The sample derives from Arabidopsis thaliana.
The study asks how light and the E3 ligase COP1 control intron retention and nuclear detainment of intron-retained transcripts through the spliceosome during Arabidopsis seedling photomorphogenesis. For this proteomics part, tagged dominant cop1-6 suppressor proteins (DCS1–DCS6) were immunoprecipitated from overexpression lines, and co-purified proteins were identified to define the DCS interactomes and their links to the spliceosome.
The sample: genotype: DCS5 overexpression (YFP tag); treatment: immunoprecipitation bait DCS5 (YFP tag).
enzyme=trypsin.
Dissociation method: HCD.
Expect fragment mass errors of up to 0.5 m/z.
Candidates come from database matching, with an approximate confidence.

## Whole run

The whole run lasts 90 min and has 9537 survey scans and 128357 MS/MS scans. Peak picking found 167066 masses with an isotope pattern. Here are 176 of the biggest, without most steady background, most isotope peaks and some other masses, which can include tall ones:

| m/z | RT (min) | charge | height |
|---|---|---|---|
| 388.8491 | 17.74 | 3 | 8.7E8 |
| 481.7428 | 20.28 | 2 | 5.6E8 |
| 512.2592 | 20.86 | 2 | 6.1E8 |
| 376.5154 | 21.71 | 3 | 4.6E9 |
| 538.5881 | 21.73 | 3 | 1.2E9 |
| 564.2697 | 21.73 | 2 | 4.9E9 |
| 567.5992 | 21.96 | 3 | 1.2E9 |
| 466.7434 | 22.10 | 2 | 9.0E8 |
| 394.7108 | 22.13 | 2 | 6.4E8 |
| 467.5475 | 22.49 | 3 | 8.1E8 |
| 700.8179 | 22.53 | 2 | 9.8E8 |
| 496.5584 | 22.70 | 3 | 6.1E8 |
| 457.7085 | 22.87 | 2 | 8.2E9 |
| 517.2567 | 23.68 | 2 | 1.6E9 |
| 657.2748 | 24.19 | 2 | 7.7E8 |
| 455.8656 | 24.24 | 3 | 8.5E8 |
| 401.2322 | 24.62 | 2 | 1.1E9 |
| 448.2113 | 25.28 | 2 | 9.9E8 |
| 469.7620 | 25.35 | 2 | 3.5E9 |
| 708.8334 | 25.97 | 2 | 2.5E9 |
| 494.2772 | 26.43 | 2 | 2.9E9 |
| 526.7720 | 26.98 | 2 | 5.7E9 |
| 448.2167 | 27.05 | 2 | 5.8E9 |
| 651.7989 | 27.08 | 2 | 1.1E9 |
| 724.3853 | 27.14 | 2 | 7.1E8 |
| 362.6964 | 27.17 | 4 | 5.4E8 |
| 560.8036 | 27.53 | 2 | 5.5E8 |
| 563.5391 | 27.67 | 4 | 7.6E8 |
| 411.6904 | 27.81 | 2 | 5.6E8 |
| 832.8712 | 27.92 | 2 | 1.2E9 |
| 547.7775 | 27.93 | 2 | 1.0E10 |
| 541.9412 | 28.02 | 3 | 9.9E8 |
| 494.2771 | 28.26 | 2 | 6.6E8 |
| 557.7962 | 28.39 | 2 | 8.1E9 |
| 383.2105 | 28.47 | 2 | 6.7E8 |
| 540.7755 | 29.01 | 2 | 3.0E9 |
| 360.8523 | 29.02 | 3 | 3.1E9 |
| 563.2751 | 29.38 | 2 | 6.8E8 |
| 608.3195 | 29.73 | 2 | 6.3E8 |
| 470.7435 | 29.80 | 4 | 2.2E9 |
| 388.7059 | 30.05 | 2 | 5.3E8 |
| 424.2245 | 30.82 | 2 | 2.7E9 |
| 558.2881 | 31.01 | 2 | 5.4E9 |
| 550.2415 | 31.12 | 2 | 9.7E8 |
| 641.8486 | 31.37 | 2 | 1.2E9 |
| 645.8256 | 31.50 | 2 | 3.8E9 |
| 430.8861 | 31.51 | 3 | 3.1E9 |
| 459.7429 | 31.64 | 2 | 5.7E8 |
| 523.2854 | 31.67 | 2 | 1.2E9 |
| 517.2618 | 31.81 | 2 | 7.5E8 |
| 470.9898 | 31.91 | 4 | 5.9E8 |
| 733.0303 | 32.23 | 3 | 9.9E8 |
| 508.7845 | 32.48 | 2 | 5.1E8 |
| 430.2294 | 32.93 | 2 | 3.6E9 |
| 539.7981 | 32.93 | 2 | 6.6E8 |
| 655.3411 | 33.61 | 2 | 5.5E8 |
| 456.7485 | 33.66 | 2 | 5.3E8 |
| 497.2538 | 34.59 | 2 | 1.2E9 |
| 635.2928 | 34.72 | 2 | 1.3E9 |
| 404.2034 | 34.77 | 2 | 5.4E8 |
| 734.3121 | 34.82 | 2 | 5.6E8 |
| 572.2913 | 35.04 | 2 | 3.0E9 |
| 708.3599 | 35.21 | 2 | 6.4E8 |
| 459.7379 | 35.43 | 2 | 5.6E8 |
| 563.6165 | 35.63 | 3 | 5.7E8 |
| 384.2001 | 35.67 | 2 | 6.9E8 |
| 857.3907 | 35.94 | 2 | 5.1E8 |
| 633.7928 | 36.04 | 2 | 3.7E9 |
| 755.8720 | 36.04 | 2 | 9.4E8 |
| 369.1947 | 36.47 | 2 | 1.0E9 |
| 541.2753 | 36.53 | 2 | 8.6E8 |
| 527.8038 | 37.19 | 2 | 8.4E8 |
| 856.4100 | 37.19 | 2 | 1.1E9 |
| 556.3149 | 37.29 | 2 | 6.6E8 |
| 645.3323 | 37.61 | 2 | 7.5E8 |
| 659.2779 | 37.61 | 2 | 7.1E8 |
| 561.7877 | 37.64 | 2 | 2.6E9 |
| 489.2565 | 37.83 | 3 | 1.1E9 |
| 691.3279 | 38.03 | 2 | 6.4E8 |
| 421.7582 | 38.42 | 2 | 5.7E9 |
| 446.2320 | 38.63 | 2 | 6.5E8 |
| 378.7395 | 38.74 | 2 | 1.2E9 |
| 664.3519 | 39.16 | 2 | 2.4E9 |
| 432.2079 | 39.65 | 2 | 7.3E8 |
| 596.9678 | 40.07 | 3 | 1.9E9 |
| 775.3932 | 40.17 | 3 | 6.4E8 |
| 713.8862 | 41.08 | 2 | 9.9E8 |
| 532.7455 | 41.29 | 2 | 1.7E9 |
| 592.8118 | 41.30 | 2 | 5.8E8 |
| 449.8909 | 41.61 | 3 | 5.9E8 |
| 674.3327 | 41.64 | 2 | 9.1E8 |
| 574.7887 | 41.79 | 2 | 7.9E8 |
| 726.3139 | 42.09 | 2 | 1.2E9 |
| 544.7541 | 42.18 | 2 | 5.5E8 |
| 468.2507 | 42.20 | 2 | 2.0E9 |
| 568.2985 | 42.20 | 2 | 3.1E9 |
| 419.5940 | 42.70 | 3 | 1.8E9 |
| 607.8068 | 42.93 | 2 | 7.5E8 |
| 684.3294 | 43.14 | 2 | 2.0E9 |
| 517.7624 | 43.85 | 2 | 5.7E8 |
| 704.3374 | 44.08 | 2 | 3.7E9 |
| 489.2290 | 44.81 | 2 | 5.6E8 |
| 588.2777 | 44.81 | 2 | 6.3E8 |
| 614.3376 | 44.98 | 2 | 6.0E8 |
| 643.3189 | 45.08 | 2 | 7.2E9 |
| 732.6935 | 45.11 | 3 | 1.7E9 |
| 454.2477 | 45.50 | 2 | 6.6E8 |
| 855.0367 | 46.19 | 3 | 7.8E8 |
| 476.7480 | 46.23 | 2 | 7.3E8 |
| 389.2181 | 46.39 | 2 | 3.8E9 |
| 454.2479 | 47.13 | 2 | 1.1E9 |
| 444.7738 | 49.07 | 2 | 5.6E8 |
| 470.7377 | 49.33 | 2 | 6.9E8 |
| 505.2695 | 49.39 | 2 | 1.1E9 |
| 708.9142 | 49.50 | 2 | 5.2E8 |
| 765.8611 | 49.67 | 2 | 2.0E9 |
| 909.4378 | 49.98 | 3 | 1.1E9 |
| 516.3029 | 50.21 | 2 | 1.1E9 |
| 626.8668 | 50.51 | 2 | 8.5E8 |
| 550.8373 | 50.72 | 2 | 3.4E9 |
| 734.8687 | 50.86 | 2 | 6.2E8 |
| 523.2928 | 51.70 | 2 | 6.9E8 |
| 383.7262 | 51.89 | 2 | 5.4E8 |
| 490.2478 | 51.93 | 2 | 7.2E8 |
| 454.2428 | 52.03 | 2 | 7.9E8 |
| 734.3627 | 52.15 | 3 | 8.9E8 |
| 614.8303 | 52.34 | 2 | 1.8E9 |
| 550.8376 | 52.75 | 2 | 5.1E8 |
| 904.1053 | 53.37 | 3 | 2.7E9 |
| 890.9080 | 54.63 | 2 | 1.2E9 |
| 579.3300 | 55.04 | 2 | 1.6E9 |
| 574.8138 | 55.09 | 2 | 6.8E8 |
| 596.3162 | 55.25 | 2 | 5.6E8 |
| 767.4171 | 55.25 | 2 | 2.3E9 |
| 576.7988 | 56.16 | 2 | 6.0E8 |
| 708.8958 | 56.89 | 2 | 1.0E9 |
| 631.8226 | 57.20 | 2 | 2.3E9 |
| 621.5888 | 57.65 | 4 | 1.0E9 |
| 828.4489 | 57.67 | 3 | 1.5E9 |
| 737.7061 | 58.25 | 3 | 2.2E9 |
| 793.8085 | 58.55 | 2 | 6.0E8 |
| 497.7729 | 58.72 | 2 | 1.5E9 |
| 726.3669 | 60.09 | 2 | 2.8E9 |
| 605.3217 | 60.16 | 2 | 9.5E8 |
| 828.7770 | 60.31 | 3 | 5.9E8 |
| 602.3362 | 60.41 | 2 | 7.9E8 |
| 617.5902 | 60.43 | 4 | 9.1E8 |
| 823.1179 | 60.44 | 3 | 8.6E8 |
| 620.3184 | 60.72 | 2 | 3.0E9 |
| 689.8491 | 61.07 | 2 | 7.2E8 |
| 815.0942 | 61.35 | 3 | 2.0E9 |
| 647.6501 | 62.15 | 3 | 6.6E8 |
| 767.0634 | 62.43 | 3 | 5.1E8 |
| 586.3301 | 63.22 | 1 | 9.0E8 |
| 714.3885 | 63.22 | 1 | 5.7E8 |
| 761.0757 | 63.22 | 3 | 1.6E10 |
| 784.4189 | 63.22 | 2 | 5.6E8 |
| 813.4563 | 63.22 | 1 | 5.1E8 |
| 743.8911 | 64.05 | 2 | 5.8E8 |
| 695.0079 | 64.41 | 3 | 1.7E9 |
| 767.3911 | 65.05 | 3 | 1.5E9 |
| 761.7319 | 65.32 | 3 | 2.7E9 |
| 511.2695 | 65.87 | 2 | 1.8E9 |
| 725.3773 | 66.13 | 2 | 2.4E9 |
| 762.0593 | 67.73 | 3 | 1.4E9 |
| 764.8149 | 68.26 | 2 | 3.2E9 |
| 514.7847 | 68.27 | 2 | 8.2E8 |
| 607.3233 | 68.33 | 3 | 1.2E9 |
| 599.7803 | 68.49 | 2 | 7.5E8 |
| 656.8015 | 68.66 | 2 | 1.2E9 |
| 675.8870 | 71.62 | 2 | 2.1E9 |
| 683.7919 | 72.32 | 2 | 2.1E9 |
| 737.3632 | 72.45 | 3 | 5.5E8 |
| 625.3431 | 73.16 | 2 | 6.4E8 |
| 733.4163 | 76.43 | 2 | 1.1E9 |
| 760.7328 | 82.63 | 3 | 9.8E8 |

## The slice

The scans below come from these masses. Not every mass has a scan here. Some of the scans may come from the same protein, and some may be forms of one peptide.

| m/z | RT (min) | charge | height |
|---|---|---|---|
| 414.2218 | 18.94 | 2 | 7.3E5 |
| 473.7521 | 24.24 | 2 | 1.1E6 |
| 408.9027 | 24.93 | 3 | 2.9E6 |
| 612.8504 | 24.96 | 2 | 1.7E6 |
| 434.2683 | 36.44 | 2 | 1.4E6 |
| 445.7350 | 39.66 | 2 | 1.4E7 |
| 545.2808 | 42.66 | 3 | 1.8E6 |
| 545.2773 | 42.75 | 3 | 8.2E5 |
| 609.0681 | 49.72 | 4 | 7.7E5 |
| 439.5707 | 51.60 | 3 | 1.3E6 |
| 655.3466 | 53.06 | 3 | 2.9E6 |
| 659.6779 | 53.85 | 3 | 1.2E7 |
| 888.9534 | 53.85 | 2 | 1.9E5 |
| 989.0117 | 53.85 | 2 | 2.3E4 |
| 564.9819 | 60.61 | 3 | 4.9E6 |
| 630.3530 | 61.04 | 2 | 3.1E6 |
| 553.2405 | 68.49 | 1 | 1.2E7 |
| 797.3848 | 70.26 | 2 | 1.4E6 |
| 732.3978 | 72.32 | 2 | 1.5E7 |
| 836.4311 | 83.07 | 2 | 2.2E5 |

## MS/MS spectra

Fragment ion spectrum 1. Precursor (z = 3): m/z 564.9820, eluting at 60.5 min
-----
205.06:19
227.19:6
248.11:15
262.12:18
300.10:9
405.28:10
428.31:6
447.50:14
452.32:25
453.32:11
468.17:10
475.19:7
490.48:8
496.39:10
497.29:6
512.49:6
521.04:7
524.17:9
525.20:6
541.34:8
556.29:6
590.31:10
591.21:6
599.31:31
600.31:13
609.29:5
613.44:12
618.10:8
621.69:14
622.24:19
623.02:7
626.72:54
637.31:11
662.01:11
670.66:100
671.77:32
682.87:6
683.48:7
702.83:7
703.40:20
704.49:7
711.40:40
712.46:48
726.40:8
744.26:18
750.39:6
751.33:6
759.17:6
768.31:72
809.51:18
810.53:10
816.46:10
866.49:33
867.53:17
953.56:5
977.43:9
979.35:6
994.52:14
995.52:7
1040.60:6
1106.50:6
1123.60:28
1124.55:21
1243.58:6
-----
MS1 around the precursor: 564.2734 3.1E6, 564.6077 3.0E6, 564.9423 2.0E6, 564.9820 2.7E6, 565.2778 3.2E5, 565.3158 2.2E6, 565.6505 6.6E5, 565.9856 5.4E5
Assignments:
- y2, 248.11
- y4, 452.32
- y5, 599.31
- y5 2+, 300.10
- y6, 712.46
- y7, 809.51
- y8, 866.49
- y9, 994.52
- y10, 1123.60
- y11 2+, 626.72
- y12 2+, 682.87
- y13 2+, 711.40
- y14 2+, 768.31
- b12 2+, 621.69
- y7 2+ or b8-H2O 2+, 405.28
- y5 M+1, 600.31
- y7 M+1, 810.53
- y8 M+1, 867.53
- y9 M+1, 995.52
- y10 M+1, 1124.55
Top candidate: SALGLKEQGPLFGFTK
Estimated confidence: 0.99
Protein: Photosystem II 22 kDa protein, chloroplastic (PSBS, Q9XF91)

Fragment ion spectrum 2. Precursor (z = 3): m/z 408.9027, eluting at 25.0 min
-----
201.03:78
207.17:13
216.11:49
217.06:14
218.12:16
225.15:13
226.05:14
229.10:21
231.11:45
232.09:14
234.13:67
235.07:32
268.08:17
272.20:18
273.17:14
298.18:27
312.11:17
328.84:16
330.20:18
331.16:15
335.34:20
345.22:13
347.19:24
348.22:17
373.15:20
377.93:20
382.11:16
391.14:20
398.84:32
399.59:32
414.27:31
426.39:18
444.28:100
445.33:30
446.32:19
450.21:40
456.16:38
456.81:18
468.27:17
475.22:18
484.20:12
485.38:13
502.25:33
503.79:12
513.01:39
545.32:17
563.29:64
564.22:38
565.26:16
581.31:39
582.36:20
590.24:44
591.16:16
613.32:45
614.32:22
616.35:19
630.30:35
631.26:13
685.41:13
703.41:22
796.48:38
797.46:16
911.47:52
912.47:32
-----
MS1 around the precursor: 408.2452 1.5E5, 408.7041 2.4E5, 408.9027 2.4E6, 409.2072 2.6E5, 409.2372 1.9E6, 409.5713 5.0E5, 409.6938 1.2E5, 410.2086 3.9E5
Assignments:
- y2, 234.13
- y3, 347.19
- y4, 444.28
- y5, 581.31
- y7, 796.48
- y7 2+, 398.84
- y8, 911.47
- y8 2+, 456.16
- y9 2+, 513.01
- b2, 201.03
- b7 2+, 391.14
- y3-NH3, 330.20
- y4 M+1, 445.33
- y5 M+1, 582.36
- y7 M+1, 797.46
- y8 M+1, 912.47
Top candidate: TVIDSKHPLSK
Estimated confidence: 0.99
Protein: Chloroplast envelope quinone oxidoreductase homolog (CEQORH, Q9SV68)

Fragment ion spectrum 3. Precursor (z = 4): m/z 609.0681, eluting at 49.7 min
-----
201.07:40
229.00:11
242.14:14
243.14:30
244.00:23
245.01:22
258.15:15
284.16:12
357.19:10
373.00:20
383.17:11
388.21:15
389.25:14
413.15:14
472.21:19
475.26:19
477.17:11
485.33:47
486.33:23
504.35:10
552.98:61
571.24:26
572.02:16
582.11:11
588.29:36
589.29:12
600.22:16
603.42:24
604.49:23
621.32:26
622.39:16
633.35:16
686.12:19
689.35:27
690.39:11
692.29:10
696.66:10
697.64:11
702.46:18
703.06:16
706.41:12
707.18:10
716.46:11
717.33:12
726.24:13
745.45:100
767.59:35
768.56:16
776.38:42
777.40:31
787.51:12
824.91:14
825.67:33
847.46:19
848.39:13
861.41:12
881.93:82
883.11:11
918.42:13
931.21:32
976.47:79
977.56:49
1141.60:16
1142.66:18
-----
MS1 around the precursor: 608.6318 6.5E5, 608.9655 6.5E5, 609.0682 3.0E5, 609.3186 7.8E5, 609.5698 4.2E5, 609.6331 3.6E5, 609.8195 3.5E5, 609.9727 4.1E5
Assignments:
- y4, 388.21
- y5, 475.26
- y6, 603.42
- y7, 716.46
- y8, 787.51
- y12, 1141.60
- y12 2+, 571.24
- y14 2+, 686.12
- y15 2+, 767.59
- y16 2+, 824.91
- y17 2+, 881.93
- y17 3+, 588.29
- y18 2+, 931.21
- y21 3+, 726.24
- y22 3+, 745.45
- b2, 201.07
- b3, 258.15
Top candidate: SLGADEVLDYKTPEGAALKSPSGK
Estimated confidence: 0.99
Protein: Chloroplast envelope quinone oxidoreductase homolog (CEQORH, Q9SV68)

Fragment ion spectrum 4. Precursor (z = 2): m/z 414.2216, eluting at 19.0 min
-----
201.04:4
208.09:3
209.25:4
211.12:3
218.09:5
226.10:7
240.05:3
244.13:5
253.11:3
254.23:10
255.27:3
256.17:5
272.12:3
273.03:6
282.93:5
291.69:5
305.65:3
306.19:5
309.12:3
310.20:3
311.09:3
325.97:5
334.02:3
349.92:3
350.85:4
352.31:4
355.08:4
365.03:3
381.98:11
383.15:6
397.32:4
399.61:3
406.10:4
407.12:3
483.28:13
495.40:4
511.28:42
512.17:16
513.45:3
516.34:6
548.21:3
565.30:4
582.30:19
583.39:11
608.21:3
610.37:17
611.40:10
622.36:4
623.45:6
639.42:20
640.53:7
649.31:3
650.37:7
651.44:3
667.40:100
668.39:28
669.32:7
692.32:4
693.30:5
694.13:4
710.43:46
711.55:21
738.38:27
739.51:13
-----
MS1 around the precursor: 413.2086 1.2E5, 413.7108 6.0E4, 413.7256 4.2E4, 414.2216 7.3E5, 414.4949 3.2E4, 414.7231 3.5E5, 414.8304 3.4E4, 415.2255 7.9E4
Assignments:
- y3, 218.09
- b2, 254.23
- b4, 511.28
- b5, 610.37
- b6, 667.40
- b7, 738.38
- b6-NH3, 650.37
- a2, 226.10
- a4, 483.28
- a6, 639.42
- a7, 710.43
- b4 M+1, 512.17
- b6-NH3 M+1, 651.44
- b6 M+1, 668.39
- b7 M+1, 739.51
Top candidate: RPQEVGAA
Estimated confidence: 0.98
Protein: Chloroplast envelope quinone oxidoreductase homolog (CEQORH, Q9SV68)

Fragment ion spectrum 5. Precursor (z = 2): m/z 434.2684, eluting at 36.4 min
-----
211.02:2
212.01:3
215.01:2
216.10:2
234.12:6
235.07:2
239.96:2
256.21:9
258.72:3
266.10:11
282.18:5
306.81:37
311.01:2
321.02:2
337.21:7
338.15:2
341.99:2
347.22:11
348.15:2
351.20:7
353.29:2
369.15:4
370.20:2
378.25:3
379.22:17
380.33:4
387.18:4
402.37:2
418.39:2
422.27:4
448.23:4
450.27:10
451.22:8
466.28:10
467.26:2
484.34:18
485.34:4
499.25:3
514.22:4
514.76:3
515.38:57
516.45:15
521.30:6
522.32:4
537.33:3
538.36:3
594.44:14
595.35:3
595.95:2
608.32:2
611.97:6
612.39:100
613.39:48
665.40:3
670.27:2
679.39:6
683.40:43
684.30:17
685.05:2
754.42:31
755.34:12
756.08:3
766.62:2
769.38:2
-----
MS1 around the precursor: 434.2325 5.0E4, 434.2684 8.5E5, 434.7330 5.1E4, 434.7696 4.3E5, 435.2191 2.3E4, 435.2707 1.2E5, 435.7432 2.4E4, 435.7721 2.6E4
Assignments:
- y2, 234.12
- y3, 347.22
- y5, 515.38
- y6, 612.39
- y6 2+, 306.81
- y7, 683.40
- y8, 754.42
- b3, 256.21
- b4, 353.29
- b5, 450.27
- b6, 521.30
- y2-H2O, 216.10
- y6-H2O, 594.44
- y7-H2O, 665.40
- a5, 422.27
- y5 M+1, 516.45
- y6 M+1, 613.39
- y7 M+1, 684.30
- y8 M+1, 755.34
Top candidate: IAAPPALSK
Estimated confidence: 0.99
Protein: Uracil phosphoribosyltransferase, chloroplastic (UPP, Q9M336)

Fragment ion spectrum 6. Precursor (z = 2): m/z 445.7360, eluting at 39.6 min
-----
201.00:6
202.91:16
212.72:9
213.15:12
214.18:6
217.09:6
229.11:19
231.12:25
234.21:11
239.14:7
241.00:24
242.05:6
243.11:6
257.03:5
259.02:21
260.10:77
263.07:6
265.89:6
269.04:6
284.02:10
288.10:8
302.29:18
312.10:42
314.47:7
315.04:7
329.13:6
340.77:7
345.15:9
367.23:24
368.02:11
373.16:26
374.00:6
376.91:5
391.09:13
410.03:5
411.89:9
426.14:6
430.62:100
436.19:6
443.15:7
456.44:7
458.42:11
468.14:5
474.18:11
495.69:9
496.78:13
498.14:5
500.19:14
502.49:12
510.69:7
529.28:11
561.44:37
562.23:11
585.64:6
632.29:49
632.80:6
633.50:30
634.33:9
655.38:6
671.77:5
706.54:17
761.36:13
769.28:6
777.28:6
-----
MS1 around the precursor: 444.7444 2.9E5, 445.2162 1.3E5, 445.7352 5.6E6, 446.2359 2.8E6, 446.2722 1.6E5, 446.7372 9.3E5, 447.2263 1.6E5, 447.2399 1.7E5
Assignments:
- y2, 260.10
- y3, 373.16
- y5, 561.44
- y6, 632.29
- y7, 761.36
- b2, 259.02
- b2-H2O, 241.00
- b3-H2O, 312.10
- b4-H2O, 443.15
- b5-H2O, 500.19
- a2, 231.12
- y3 M+1, 374.00
Top candidate: EEAMGIIK
Estimated confidence: 0.99
Protein: hypothetical protein (AT9943_LOCUS20588, A0A7G2FDU6)

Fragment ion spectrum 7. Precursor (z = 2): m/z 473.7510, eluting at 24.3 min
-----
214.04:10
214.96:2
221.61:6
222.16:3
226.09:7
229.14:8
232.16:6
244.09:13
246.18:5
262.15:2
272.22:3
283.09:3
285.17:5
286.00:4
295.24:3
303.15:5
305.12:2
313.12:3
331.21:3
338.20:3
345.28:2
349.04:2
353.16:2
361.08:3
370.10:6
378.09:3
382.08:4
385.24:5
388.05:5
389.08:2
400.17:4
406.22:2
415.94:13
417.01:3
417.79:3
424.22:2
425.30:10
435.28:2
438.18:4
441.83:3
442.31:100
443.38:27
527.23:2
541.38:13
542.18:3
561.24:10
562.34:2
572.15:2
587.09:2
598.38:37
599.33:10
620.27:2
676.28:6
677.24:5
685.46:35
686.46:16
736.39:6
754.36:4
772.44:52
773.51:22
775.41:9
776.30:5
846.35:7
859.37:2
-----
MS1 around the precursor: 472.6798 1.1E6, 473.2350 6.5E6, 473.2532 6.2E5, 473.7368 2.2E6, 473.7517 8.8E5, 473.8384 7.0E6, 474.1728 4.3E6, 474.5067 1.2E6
Assignments:
- y2, 246.18
- y3, 345.28
- y4, 442.31
- y5, 541.38
- y6, 598.38
- y7, 685.46
- y8, 772.44
- b3, 262.15
- b5, 406.22
- y2-NH3, 229.14
- y4-NH3, 425.30
- b3-H2O, 244.09
- b4-H2O, 331.21
- y4 M+1, 443.38
- y6 M+1, 599.33
- y7 M+1, 686.46
- y8 M+1, 773.51
Top candidate: SSSSGVPVAR
Estimated confidence: 0.99
Protein: hypothetical protein (AT9943_LOCUS20588, A0A7G2FDU6)

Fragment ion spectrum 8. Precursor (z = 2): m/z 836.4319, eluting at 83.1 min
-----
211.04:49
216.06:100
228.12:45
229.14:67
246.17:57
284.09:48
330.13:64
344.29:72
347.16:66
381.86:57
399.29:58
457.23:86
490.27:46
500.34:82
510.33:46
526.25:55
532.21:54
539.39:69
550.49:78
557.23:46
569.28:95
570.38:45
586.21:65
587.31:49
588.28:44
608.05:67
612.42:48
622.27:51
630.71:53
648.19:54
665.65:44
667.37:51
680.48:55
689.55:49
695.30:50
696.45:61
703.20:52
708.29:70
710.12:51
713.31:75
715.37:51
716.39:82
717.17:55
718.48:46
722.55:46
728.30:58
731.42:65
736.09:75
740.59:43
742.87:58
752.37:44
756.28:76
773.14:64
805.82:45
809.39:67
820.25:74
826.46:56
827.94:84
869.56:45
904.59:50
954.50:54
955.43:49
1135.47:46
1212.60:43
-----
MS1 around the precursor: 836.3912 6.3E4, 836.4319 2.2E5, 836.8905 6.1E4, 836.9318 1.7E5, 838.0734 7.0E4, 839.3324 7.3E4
Assignments:
- y2, 246.17
- y3, 347.16
- b4, 344.29
- b5, 457.23
- b7, 713.31
- b8, 826.46
- b11, 1212.60
- y2-H2O, 228.12
Top candidate: ASANLQQLEQEITNL
Estimated confidence: 0.99
Protein: hypothetical protein (AT9943_LOCUS20588, A0A7G2FDU6)

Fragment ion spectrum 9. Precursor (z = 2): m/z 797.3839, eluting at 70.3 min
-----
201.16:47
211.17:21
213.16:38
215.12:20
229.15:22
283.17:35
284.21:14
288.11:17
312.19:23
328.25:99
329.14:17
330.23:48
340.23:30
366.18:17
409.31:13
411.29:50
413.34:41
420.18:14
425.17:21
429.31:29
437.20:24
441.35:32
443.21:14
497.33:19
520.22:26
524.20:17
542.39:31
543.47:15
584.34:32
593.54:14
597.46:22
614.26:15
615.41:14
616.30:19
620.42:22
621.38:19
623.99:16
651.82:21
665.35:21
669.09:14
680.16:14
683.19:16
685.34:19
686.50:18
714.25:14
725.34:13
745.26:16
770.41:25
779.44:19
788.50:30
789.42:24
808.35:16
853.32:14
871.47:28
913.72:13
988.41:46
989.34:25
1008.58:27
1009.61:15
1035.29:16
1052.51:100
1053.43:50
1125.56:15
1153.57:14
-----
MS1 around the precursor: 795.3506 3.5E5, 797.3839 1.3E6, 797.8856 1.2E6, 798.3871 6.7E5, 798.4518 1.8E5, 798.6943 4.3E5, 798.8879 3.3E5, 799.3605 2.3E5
Assignments:
- y2, 283.17
- y4, 616.30
- y9, 1052.51
- y10, 1153.57
- b2, 213.16
- b3, 328.25
- b4, 441.35
- b5, 542.39
- b11, 1125.56
- a4, 413.34
- precursor-H2O 2+, 788.50
- b5 M+1, 543.47
- y9 M+1, 1053.43
Top candidate: VIDITPGPNAM(ox)WTY
Estimated confidence: 0.99
Protein: Chloroplast envelope quinone oxidoreductase homolog (CEQORH, Q9SV68)

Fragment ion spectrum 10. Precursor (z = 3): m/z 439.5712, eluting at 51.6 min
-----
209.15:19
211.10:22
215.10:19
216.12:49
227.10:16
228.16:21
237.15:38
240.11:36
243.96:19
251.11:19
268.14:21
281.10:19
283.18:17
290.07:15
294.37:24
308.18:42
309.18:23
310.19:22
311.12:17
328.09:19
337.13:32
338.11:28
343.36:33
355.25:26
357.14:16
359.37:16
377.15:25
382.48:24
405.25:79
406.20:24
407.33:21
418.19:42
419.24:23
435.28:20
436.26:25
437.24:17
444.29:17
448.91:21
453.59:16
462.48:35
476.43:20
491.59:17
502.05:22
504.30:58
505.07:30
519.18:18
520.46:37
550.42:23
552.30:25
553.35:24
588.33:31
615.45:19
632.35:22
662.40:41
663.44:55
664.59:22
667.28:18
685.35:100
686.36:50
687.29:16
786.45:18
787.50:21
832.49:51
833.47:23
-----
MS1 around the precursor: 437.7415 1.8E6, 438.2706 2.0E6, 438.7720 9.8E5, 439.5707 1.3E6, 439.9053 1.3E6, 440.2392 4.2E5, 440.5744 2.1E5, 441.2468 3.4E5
Assignments:
- y2, 281.10
- y3, 418.19
- y5, 588.33
- y6, 685.35
- y6 2+, 343.36
- y7, 832.49
- b2, 228.16
- b3, 357.14
- b5, 632.35
- b7, 786.45
- b2-NH3, 211.10
- y6 M+1, 686.36
- y7 M+1, 833.47
Top candidate: LNEKFPGLHVY
Estimated confidence: 0.99
Protein: Uracil phosphoribosyltransferase, chloroplastic (UPP, Q9M336)

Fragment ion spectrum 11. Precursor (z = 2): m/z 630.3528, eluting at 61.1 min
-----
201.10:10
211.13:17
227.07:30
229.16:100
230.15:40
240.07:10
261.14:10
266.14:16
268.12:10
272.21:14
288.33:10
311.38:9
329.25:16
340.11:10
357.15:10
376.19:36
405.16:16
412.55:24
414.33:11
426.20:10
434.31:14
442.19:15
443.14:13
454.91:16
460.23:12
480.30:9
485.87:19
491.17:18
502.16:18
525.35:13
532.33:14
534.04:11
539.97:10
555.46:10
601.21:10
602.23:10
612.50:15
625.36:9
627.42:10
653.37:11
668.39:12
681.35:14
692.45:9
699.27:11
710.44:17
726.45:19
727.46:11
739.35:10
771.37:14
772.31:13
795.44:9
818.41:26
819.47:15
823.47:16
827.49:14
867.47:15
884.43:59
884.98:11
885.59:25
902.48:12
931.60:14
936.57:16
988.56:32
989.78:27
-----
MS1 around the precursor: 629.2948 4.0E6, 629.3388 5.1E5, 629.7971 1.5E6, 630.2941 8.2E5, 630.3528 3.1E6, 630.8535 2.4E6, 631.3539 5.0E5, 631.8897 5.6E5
Assignments:
- y3, 376.19
- y7, 818.41
- y8, 931.60
- y9, 988.56
- b3, 272.21
- b4, 329.25
- b5, 442.19
- b8, 827.49
- b9, 884.43
- y2-H2O, 261.14
- b7-H2O, 681.35
- b9-NH3, 867.47
- a5 or b8 2+, 414.33
- y7 M+1, 819.47
Top candidate: SALGLKEQGPLF
Estimated confidence: 0.99
Protein: Photosystem II 22 kDa protein, chloroplastic (PSBS, Q9XF91)

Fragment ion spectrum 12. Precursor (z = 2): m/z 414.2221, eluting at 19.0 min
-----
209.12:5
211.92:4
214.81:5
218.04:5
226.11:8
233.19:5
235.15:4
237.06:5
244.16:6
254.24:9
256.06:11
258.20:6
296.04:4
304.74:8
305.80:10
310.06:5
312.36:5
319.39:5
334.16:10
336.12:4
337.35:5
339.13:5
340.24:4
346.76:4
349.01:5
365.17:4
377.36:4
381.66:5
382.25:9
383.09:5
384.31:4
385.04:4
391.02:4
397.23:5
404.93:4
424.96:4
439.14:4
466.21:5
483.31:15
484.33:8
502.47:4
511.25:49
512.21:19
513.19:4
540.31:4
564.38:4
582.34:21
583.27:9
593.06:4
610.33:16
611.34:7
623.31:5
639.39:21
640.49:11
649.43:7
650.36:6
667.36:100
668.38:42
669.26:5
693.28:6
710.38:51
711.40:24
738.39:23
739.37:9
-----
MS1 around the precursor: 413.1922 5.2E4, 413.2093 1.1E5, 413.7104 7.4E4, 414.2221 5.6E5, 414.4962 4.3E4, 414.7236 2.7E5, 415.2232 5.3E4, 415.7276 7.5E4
Same precursor as scan 4 and at about the same time. Shared peaks include that scan's b2, b4, b5, b6, b7 and y3.
Assignments:
- y3, 218.04
- b2, 254.24
- b3, 382.25
- b4, 511.25
- b5, 610.33
- b5 2+, 305.80
- b6, 667.36
- b6 2+, 334.16
- b7, 738.39
- b2-NH3, 237.06
- b3-NH3, 365.17
- b6-H2O, 649.43
- a2, 226.11
- a4, 483.31
- a5, 582.34
- a6, 639.39
- a7, 710.38
- b4 M+1, 512.21
- b5 M+1, 611.34
- b6 M+1, 668.38
- b7 M+1, 739.37
Top candidate: RPQEVGAA
Estimated confidence: 0.98
Protein: Chloroplast envelope quinone oxidoreductase homolog (CEQORH, Q9SV68)

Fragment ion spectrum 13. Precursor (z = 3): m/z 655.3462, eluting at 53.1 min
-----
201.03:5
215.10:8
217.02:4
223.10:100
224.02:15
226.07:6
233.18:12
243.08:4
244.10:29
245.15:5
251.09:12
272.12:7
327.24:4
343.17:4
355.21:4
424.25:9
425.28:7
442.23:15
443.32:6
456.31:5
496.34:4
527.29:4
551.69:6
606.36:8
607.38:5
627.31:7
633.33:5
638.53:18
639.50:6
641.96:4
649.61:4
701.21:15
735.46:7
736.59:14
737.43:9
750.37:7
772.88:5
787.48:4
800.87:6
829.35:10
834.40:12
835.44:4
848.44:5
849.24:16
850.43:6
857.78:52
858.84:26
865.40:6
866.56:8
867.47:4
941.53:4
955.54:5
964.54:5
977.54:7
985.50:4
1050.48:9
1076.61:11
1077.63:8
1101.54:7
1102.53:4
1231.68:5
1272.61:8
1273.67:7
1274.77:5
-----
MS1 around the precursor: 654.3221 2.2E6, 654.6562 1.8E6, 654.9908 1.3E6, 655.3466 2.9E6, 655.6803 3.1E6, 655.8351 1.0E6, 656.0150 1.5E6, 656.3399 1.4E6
Assignments:
- y2, 244.10
- y4, 442.23
- y6, 638.53
- y7, 737.43
- y8, 865.40
- y9, 964.54
- y10, 1101.54
- y13 2+, 701.21
- y14 2+, 736.59
- y17 2+, 829.35
- y18 2+, 857.78
- b2, 251.09
- y3-H2O, 327.24
- y4-H2O, 424.25
- a2, 223.10
- y4 M+1, 443.32
- y6 M+1, 639.50
- y10 M+1, 1102.53
Top candidate: SYGGGAAGLEHVQVPVPTPK
Estimated confidence: 0.99
Protein: Chloroplast envelope quinone oxidoreductase homolog (CEQORH, Q9SV68)

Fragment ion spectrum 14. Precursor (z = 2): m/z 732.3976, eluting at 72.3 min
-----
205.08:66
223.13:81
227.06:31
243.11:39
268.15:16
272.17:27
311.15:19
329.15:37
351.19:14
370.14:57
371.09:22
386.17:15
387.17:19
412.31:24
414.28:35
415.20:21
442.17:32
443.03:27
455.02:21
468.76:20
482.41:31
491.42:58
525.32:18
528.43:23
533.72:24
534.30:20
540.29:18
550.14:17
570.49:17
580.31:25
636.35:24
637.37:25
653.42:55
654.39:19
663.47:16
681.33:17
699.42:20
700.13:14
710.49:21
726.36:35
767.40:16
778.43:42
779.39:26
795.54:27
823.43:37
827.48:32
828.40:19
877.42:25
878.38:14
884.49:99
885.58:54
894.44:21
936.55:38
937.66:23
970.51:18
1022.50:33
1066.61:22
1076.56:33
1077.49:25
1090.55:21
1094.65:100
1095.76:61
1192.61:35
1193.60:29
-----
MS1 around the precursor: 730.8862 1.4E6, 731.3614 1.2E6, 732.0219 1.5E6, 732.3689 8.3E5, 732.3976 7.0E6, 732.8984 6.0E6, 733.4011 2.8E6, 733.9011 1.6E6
Compared with scan 11, the neutral mass is about 204.09 Da heavier. The peaks in common include scan 11's b3, b4, b5, b8 and b9. Shifted by that mass: scan 11's y3 to 580.31 (y5 here), y7 to 1022.50 (y9 here), y9 to 1192.61 (y11 here).
Assignments:
- y2, 223.13
- y3, 370.14
- y5, 580.31
- y6, 637.37
- y8, 894.44
- y9, 1022.50
- y11, 1192.61
- y12 2+, 653.42
- b3, 272.17
- b4, 329.15
- b5, 442.17
- b6, 570.49
- b7, 699.42
- b8, 827.48
- b9, 884.49
- b10 2+, 491.42
- b11, 1094.65
- y2-H2O, 205.08
- y8-NH3, 877.42
- b4-H2O, 311.15
- b7-H2O, 681.33
- b11-H2O, 1076.56
- a11, 1066.61
- a5 or b8 2+, 414.28
- b8 M+1, 828.40
- y8-NH3 M+1, 878.38
- b9 M+1, 885.58
- b11-H2O M+1, 1077.49
- b11 M+1, 1095.76
- y11 M+1, 1193.60
Top candidate: SALGLKEQGPLFGF
Estimated confidence: 0.99
Protein: Photosystem II 22 kDa protein, chloroplastic (PSBS, Q9XF91)

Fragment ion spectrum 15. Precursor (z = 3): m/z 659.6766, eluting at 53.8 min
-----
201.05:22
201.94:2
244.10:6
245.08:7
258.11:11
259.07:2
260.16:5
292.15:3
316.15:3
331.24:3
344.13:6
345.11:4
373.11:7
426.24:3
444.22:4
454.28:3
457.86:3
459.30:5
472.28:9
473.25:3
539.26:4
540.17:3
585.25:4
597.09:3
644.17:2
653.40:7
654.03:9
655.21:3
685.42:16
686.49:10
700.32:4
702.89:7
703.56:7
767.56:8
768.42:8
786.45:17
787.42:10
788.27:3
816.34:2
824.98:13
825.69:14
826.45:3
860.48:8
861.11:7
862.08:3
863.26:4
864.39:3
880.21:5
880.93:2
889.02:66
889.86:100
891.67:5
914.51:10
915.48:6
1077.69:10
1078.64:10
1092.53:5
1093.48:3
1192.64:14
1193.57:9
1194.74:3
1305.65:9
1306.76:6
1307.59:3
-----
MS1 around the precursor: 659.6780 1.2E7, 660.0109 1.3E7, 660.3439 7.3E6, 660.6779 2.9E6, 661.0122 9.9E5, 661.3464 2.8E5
Relative to scan 3, this peptide measures about 456.24 Da lighter. Shared peaks include that scan's b2 and b3. Moved by the same mass, divided by the ion's charge: scan 3's y7 to 260.16 (y2 here), y8 to 331.24 (y3 here), y12 to 685.42 (y7 here), y14 2+ to 457.86 (y9 2+ here), y15 2+ to 539.26 (y10 2+ here).
Assignments:
- y2, 260.16
- y3, 331.24
- y5, 459.30
- y7, 685.42
- y8, 786.45
- y9, 914.51
- y9 2+, 457.86
- y10, 1077.69
- y10 2+, 539.26
- y11, 1192.64
- y12, 1305.65
- y12 2+, 653.40
- y13 2+, 702.89
- y15 2+, 824.98
- y16 2+, 860.48
- y17 2+, 889.02
- b2, 201.05
- b3, 258.11
- b5, 444.22
- b5-H2O, 426.24
- y8 M+1, 787.42
- y9 M+1, 915.48
- y11 M+1, 1193.57
- y12 M+1, 1306.76
Top candidate: SLGADEVLDYKTPEGAALK
Estimated confidence: 0.99
Protein: Chloroplast envelope quinone oxidoreductase homolog (CEQORH, Q9SV68)

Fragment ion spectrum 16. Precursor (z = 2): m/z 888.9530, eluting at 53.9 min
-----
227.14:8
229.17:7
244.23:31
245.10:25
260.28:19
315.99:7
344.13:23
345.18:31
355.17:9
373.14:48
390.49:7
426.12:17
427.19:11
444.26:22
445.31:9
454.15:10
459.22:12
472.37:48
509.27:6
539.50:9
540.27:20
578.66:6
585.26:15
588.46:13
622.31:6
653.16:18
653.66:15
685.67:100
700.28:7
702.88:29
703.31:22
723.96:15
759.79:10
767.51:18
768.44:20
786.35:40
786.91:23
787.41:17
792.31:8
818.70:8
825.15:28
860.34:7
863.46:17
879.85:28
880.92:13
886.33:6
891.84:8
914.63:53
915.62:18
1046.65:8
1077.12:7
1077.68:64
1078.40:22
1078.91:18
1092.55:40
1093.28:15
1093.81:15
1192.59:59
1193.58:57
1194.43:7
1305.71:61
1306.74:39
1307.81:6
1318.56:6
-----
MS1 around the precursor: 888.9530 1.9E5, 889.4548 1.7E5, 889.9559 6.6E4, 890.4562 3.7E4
Against scan 15, the neutral mass is about 200.12 Da lighter. The two peak together, so the shorter may have broken off the longer in the ion source. Recurring here: scan 15's y9, y10, y10 2+, y11, y12, y12 2+, y13 2+ and y15 2+. Moved by the same mass: that scan's b5 to 244.23 (b3 here).
Assignments:
- y2, 260.28
- y5, 459.22
- y6, 588.46
- y7, 685.67
- y8, 786.35
- y9, 914.63
- y10, 1077.68
- y10 2+, 539.50
- y11, 1192.59
- y12, 1305.71
- y12 2+, 653.66
- y13 2+, 702.88
- y14 2+, 767.51
- y15 2+, 825.15
- b3, 244.23
- b4, 373.14
- b5, 472.37
- b6, 585.26
- b7, 700.28
- b8, 863.46
- b10, 1092.55
- b12, 1318.56
- b14 2+, 723.96
- y8-H2O, 768.44
- b4-H2O, 355.17
- b5-H2O, 454.15
- a4, 345.18
- a5, 444.26
- precursor-H2O 2+, 879.85
- y9 M+1, 915.62
- y12 M+1, 1306.74
Top candidate: GADEVLDYKTPEGAALK
Estimated confidence: 0.99
Protein: Chloroplast envelope quinone oxidoreductase homolog (CEQORH, Q9SV68)

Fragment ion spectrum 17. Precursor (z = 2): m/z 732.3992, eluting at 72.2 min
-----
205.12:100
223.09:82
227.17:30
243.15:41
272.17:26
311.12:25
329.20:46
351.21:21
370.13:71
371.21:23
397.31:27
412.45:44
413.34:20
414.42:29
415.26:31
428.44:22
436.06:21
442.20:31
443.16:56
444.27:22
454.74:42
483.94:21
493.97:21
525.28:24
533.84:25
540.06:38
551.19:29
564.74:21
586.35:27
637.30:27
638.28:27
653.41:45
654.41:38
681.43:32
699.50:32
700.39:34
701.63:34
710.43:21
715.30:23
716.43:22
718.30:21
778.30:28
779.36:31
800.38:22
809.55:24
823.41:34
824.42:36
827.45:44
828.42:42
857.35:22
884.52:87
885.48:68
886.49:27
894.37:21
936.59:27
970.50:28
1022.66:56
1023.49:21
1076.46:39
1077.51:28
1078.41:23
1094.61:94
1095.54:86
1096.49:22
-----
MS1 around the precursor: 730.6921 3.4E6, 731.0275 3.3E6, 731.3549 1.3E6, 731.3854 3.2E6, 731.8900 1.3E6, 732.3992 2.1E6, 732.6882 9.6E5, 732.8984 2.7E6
The same precursor as scan 14 and at about the same time. Shared peaks include scan 14's b9, b11, y2, y3, y6, y8, y9 and y12 2+.
Assignments:
- y2, 223.09
- y3, 370.13
- y6, 637.30
- y8, 894.37
- y9, 1022.66
- y12 2+, 653.41
- b3, 272.17
- b4, 329.20
- b5, 442.20
- b7, 699.50
- b8, 827.45
- b9, 884.52
- b11, 1094.61
- y2-H2O, 205.12
- b4-H2O, 311.12
- b7-H2O, 681.43
- b8-H2O, 809.55
- b8 2+ or a5, 414.42
- y3 M+1, 371.21
- y9 M+1, 1023.49
Top candidate: SALGLKEQGPLFGF
Estimated confidence: 0.99
Protein: Photosystem II 22 kDa protein, chloroplastic (PSBS, Q9XF91)

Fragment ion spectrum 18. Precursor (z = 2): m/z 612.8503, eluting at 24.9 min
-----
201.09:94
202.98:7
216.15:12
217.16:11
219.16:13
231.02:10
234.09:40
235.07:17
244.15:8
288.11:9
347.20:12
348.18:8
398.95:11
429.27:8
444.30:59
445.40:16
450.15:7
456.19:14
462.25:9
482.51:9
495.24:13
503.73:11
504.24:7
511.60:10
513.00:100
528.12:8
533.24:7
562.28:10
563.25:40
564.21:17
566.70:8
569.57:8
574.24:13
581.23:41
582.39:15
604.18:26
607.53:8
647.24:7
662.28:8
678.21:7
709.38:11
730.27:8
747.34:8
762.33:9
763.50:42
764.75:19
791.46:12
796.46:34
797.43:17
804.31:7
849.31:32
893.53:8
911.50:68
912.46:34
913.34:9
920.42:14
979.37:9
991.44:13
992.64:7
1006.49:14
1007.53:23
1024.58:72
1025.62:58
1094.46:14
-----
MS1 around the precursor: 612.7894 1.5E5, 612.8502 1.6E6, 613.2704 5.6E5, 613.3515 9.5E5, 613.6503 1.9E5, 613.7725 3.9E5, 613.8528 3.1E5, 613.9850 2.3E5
Same neutral mass as scan 2, in a different charge state and at about the same time. Shared peaks include that scan's y3, y4, y5, y7, y7 2+, y8, y8 2+ and y9 2+.
Assignments:
- y2, 234.09
- y3, 347.20
- y4, 444.30
- y5, 581.23
- y6, 709.38
- y7, 796.46
- y7 2+, 398.95
- y8, 911.50
- y8 2+, 456.19
- y9, 1024.58
- y9 2+, 513.00
- y10 2+, 562.28
- b2, 201.09
- b4, 429.27
- b9, 991.44
- y2-H2O, 216.15
- y9-NH3, 1007.53
- b7-H2O, 763.50
- y4 M+1, 445.40
- y5 M+1, 582.39
- y7 M+1, 797.43
- y8 M+1, 912.46
- b9 M+1, 992.64
- y9 M+1, 1025.62
Top candidate: TVIDSKHPLSK
Estimated confidence: 0.99
Protein: Chloroplast envelope quinone oxidoreductase homolog (CEQORH, Q9SV68)

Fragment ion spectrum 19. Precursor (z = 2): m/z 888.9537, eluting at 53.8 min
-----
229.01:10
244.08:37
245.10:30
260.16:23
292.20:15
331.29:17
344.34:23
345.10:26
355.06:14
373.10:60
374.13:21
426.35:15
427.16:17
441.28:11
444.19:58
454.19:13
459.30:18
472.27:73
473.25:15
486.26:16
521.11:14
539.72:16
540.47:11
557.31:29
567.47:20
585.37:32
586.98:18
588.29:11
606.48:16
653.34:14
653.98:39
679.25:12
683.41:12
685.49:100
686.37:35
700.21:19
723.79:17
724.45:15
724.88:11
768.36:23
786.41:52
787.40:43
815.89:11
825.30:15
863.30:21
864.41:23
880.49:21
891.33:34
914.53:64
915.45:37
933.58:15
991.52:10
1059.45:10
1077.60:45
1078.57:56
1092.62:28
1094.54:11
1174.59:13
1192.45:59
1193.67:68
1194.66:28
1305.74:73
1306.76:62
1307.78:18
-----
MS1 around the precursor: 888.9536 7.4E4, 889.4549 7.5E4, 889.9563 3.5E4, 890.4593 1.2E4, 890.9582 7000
The same precursor as scan 16 and at about the same time. Recurring here: scan 16's y6, y7, y8, y9, y10, y11, y12 and y12 2+.
Assignments:
- y2, 260.16
- y3, 331.29
- y5, 459.30
- y6, 588.29
- y7, 685.49
- y8, 786.41
- y9, 914.53
- y10, 1077.60
- y11, 1192.45
- y12, 1305.74
- y12 2+, 653.34
- b3, 244.08
- b4, 373.10
- b5, 472.27
- b6, 585.37
- b7, 700.21
- b8, 863.30
- b9, 991.52
- b10, 1092.62
- y5-H2O, 441.28
- y11-H2O, 1174.59
- b4-H2O, 355.06
- b5-H2O, 454.19
- a4, 345.10
- a5, 444.19
- a6, 557.31
- b16 2+ or y15-H2O 2+, 815.89
- b4 M+1, 374.13
- b5 M+1, 473.25
- y7 M+1, 686.37
- y9 M+1, 915.45
- y12 M+1, 1306.76
Top candidate: GADEVLDYKTPEGAALK
Estimated confidence: 0.99
Protein: Chloroplast envelope quinone oxidoreductase homolog (CEQORH, Q9SV68)

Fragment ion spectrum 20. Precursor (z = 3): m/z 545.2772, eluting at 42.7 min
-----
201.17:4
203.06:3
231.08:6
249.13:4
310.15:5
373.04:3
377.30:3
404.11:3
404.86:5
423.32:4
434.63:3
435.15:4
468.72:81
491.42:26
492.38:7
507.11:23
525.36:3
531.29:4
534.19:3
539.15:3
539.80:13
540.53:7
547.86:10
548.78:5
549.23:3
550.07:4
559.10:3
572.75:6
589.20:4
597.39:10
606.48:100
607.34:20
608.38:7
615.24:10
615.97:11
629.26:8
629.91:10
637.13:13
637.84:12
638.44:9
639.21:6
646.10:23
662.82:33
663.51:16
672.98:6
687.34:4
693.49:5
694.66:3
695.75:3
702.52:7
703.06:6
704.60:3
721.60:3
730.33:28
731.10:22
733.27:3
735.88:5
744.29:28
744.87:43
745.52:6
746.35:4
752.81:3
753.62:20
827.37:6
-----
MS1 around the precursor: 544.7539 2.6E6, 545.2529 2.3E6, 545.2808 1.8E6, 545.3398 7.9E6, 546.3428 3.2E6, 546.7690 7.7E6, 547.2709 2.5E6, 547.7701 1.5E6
Assignments:
- y2, 310.15
- y10 2+, 646.10
- y11 2+, 702.52
- y11 3+, 468.72
- y12 3+, 507.11
- b2, 231.08
- b7, 827.37
- b10 2+, 606.48
- b11 2+, 662.82
- b12 2+, 744.29
- a2, 203.06
- y8 2+ or b9-H2O 2+, 539.80
- y9 2+ or b10-H2O 2+, 597.39
Top candidate: DDLPDRDRIDLYK
Estimated confidence: 0.99
Protein: Protein TIC110, chloroplastic (TIC110, Q8LPR9)

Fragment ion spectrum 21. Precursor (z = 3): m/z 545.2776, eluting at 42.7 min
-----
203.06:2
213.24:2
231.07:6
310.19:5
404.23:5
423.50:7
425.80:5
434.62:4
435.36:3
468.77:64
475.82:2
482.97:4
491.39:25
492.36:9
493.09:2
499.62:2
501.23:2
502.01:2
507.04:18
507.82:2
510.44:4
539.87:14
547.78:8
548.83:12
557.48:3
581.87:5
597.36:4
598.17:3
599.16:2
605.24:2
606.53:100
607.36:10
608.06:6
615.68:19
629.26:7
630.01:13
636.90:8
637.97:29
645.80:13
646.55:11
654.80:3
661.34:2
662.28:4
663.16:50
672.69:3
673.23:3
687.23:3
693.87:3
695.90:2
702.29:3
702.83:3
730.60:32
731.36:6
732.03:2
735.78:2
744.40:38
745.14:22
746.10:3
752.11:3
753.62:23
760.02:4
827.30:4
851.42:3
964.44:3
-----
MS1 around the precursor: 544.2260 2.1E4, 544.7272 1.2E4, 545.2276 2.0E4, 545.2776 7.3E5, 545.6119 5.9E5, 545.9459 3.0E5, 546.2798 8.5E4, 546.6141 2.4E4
The same precursor as scan 20 and at about the same time. The peaks in common include scan 20's b7, b10 2+, b11 2+, b12 2+, y2, y10 2+, y11 3+ and y12 3+.
Assignments:
- y2, 310.19
- y6 2+, 404.23
- y10 2+, 645.80
- y11 3+, 468.77
- y12 2+, 760.02
- y12 3+, 507.04
- b2, 231.07
- b7, 827.30
- b9 2+, 548.83
- b10 2+, 606.53
- b11 2+, 663.16
- b12 2+, 744.40
- y10-H2O 2+, 636.90
- a2, 203.06
- y8 2+ or b9-H2O 2+, 539.87
Top candidate: DDLPDRDRIDLYK
Estimated confidence: 0.99
Protein: Protein TIC110, chloroplastic (TIC110, Q8LPR9)

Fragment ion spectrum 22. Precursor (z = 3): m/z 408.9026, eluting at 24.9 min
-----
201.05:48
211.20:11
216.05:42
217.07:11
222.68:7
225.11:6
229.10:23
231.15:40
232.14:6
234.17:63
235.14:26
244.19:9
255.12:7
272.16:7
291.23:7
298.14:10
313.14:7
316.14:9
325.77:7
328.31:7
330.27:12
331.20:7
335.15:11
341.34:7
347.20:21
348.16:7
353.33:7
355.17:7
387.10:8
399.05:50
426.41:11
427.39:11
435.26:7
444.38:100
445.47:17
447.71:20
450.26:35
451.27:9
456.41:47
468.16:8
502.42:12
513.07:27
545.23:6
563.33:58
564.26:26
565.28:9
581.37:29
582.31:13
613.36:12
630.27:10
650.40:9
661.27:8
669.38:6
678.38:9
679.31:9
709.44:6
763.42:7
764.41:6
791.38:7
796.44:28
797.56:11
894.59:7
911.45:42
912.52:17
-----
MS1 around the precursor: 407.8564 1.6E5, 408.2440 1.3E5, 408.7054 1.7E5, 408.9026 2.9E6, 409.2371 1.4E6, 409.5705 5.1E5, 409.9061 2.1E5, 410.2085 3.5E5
The same neutral mass as scan 18, in a different charge state and at about the same time. Recurring here: that scan's y4, y5, y6, y7, y7 2+, y8, y8 2+ and y9 2+.
Assignments:
- y2, 234.17
- y3, 347.20
- y4, 444.38
- y4 2+, 222.68
- y5, 581.37
- y5 2+, 291.23
- y6, 709.44
- y6 2+, 355.17
- y7, 796.44
- y7 2+, 399.05
- y8, 911.45
- y8 2+, 456.41
- y9 2+, 513.07
- b2, 201.05
- b7-H2O, 763.42
- y4 M+1, 445.47
- y5 M+1, 582.31
- y7 M+1, 797.56
- y8 M+1, 912.52
Top candidate: TVIDSKHPLSK
Estimated confidence: 0.99
Protein: Chloroplast envelope quinone oxidoreductase homolog (CEQORH, Q9SV68)

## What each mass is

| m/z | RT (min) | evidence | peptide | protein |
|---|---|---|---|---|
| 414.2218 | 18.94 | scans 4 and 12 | RPQEVGAA | CEQORH |
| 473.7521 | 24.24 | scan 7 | SSSSGVPVAR | hypothetical protein (A0A7G2FDU6) |
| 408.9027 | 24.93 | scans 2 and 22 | TVIDSKHPLSK | CEQORH |
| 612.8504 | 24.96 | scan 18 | TVIDSKHPLSK | CEQORH |
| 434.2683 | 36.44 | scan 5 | IAAPPALSK | UPP |
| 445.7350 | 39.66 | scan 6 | EEAMGIIK | hypothetical protein (A0A7G2FDU6) |
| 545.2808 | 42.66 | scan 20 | DDLPDRDRIDLYK | TIC110 |
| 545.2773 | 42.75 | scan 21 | DDLPDRDRIDLYK | TIC110 |
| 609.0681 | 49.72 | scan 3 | SLGADEVLDYKTPEGAALKSPSGK | CEQORH |
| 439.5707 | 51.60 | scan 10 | LNEKFPGLHVY | UPP |
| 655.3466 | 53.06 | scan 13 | SYGGGAAGLEHVQVPVPTPK | CEQORH |
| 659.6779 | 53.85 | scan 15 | SLGADEVLDYKTPEGAALK | CEQORH |
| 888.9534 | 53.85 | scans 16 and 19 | GADEVLDYKTPEGAALK | CEQORH |
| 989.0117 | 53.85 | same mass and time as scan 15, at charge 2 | SLGADEVLDYKTPEGAALK | CEQORH |
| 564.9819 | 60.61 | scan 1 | SALGLKEQGPLFGFTK | PSBS |
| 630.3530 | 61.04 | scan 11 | SALGLKEQGPLF | PSBS |
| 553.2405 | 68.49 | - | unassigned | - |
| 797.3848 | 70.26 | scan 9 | VIDITPGPNAM(ox)WTY | CEQORH |
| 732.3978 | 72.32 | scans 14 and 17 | SALGLKEQGPLFGF | PSBS |
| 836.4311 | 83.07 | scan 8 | ASANLQQLEQEITNL | hypothetical protein (A0A7G2FDU6) |

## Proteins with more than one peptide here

- Scans 1, 11, 14 and 17: 3 peptides of Photosystem II 22 kDa protein, chloroplastic (PSBS, Q9XF91). These scans cover residues 176-191 of its 265 residues.
- Scans 2, 3, 4, 9, 12, 13, 15, 16, 18, 19 and 22: 7 peptides of Chloroplast envelope quinone oxidoreductase homolog (CEQORH, Q9SV68). These scans cover residues 13-32, 119-126, 197-220, 247-260 and 298-308 of its 329 residues.
- Scans 5 and 10: 2 peptides of Uracil phosphoribosyltransferase, chloroplastic (UPP, Q9M336). These scans cover residues 243-262 of its 296 residues.
- Scans 6, 7 and 8: 3 peptides of hypothetical protein (AT9943_LOCUS20588, A0A7G2FDU6). These scans cover residues 100-114, 176-183 and 528-537 of its 843 residues.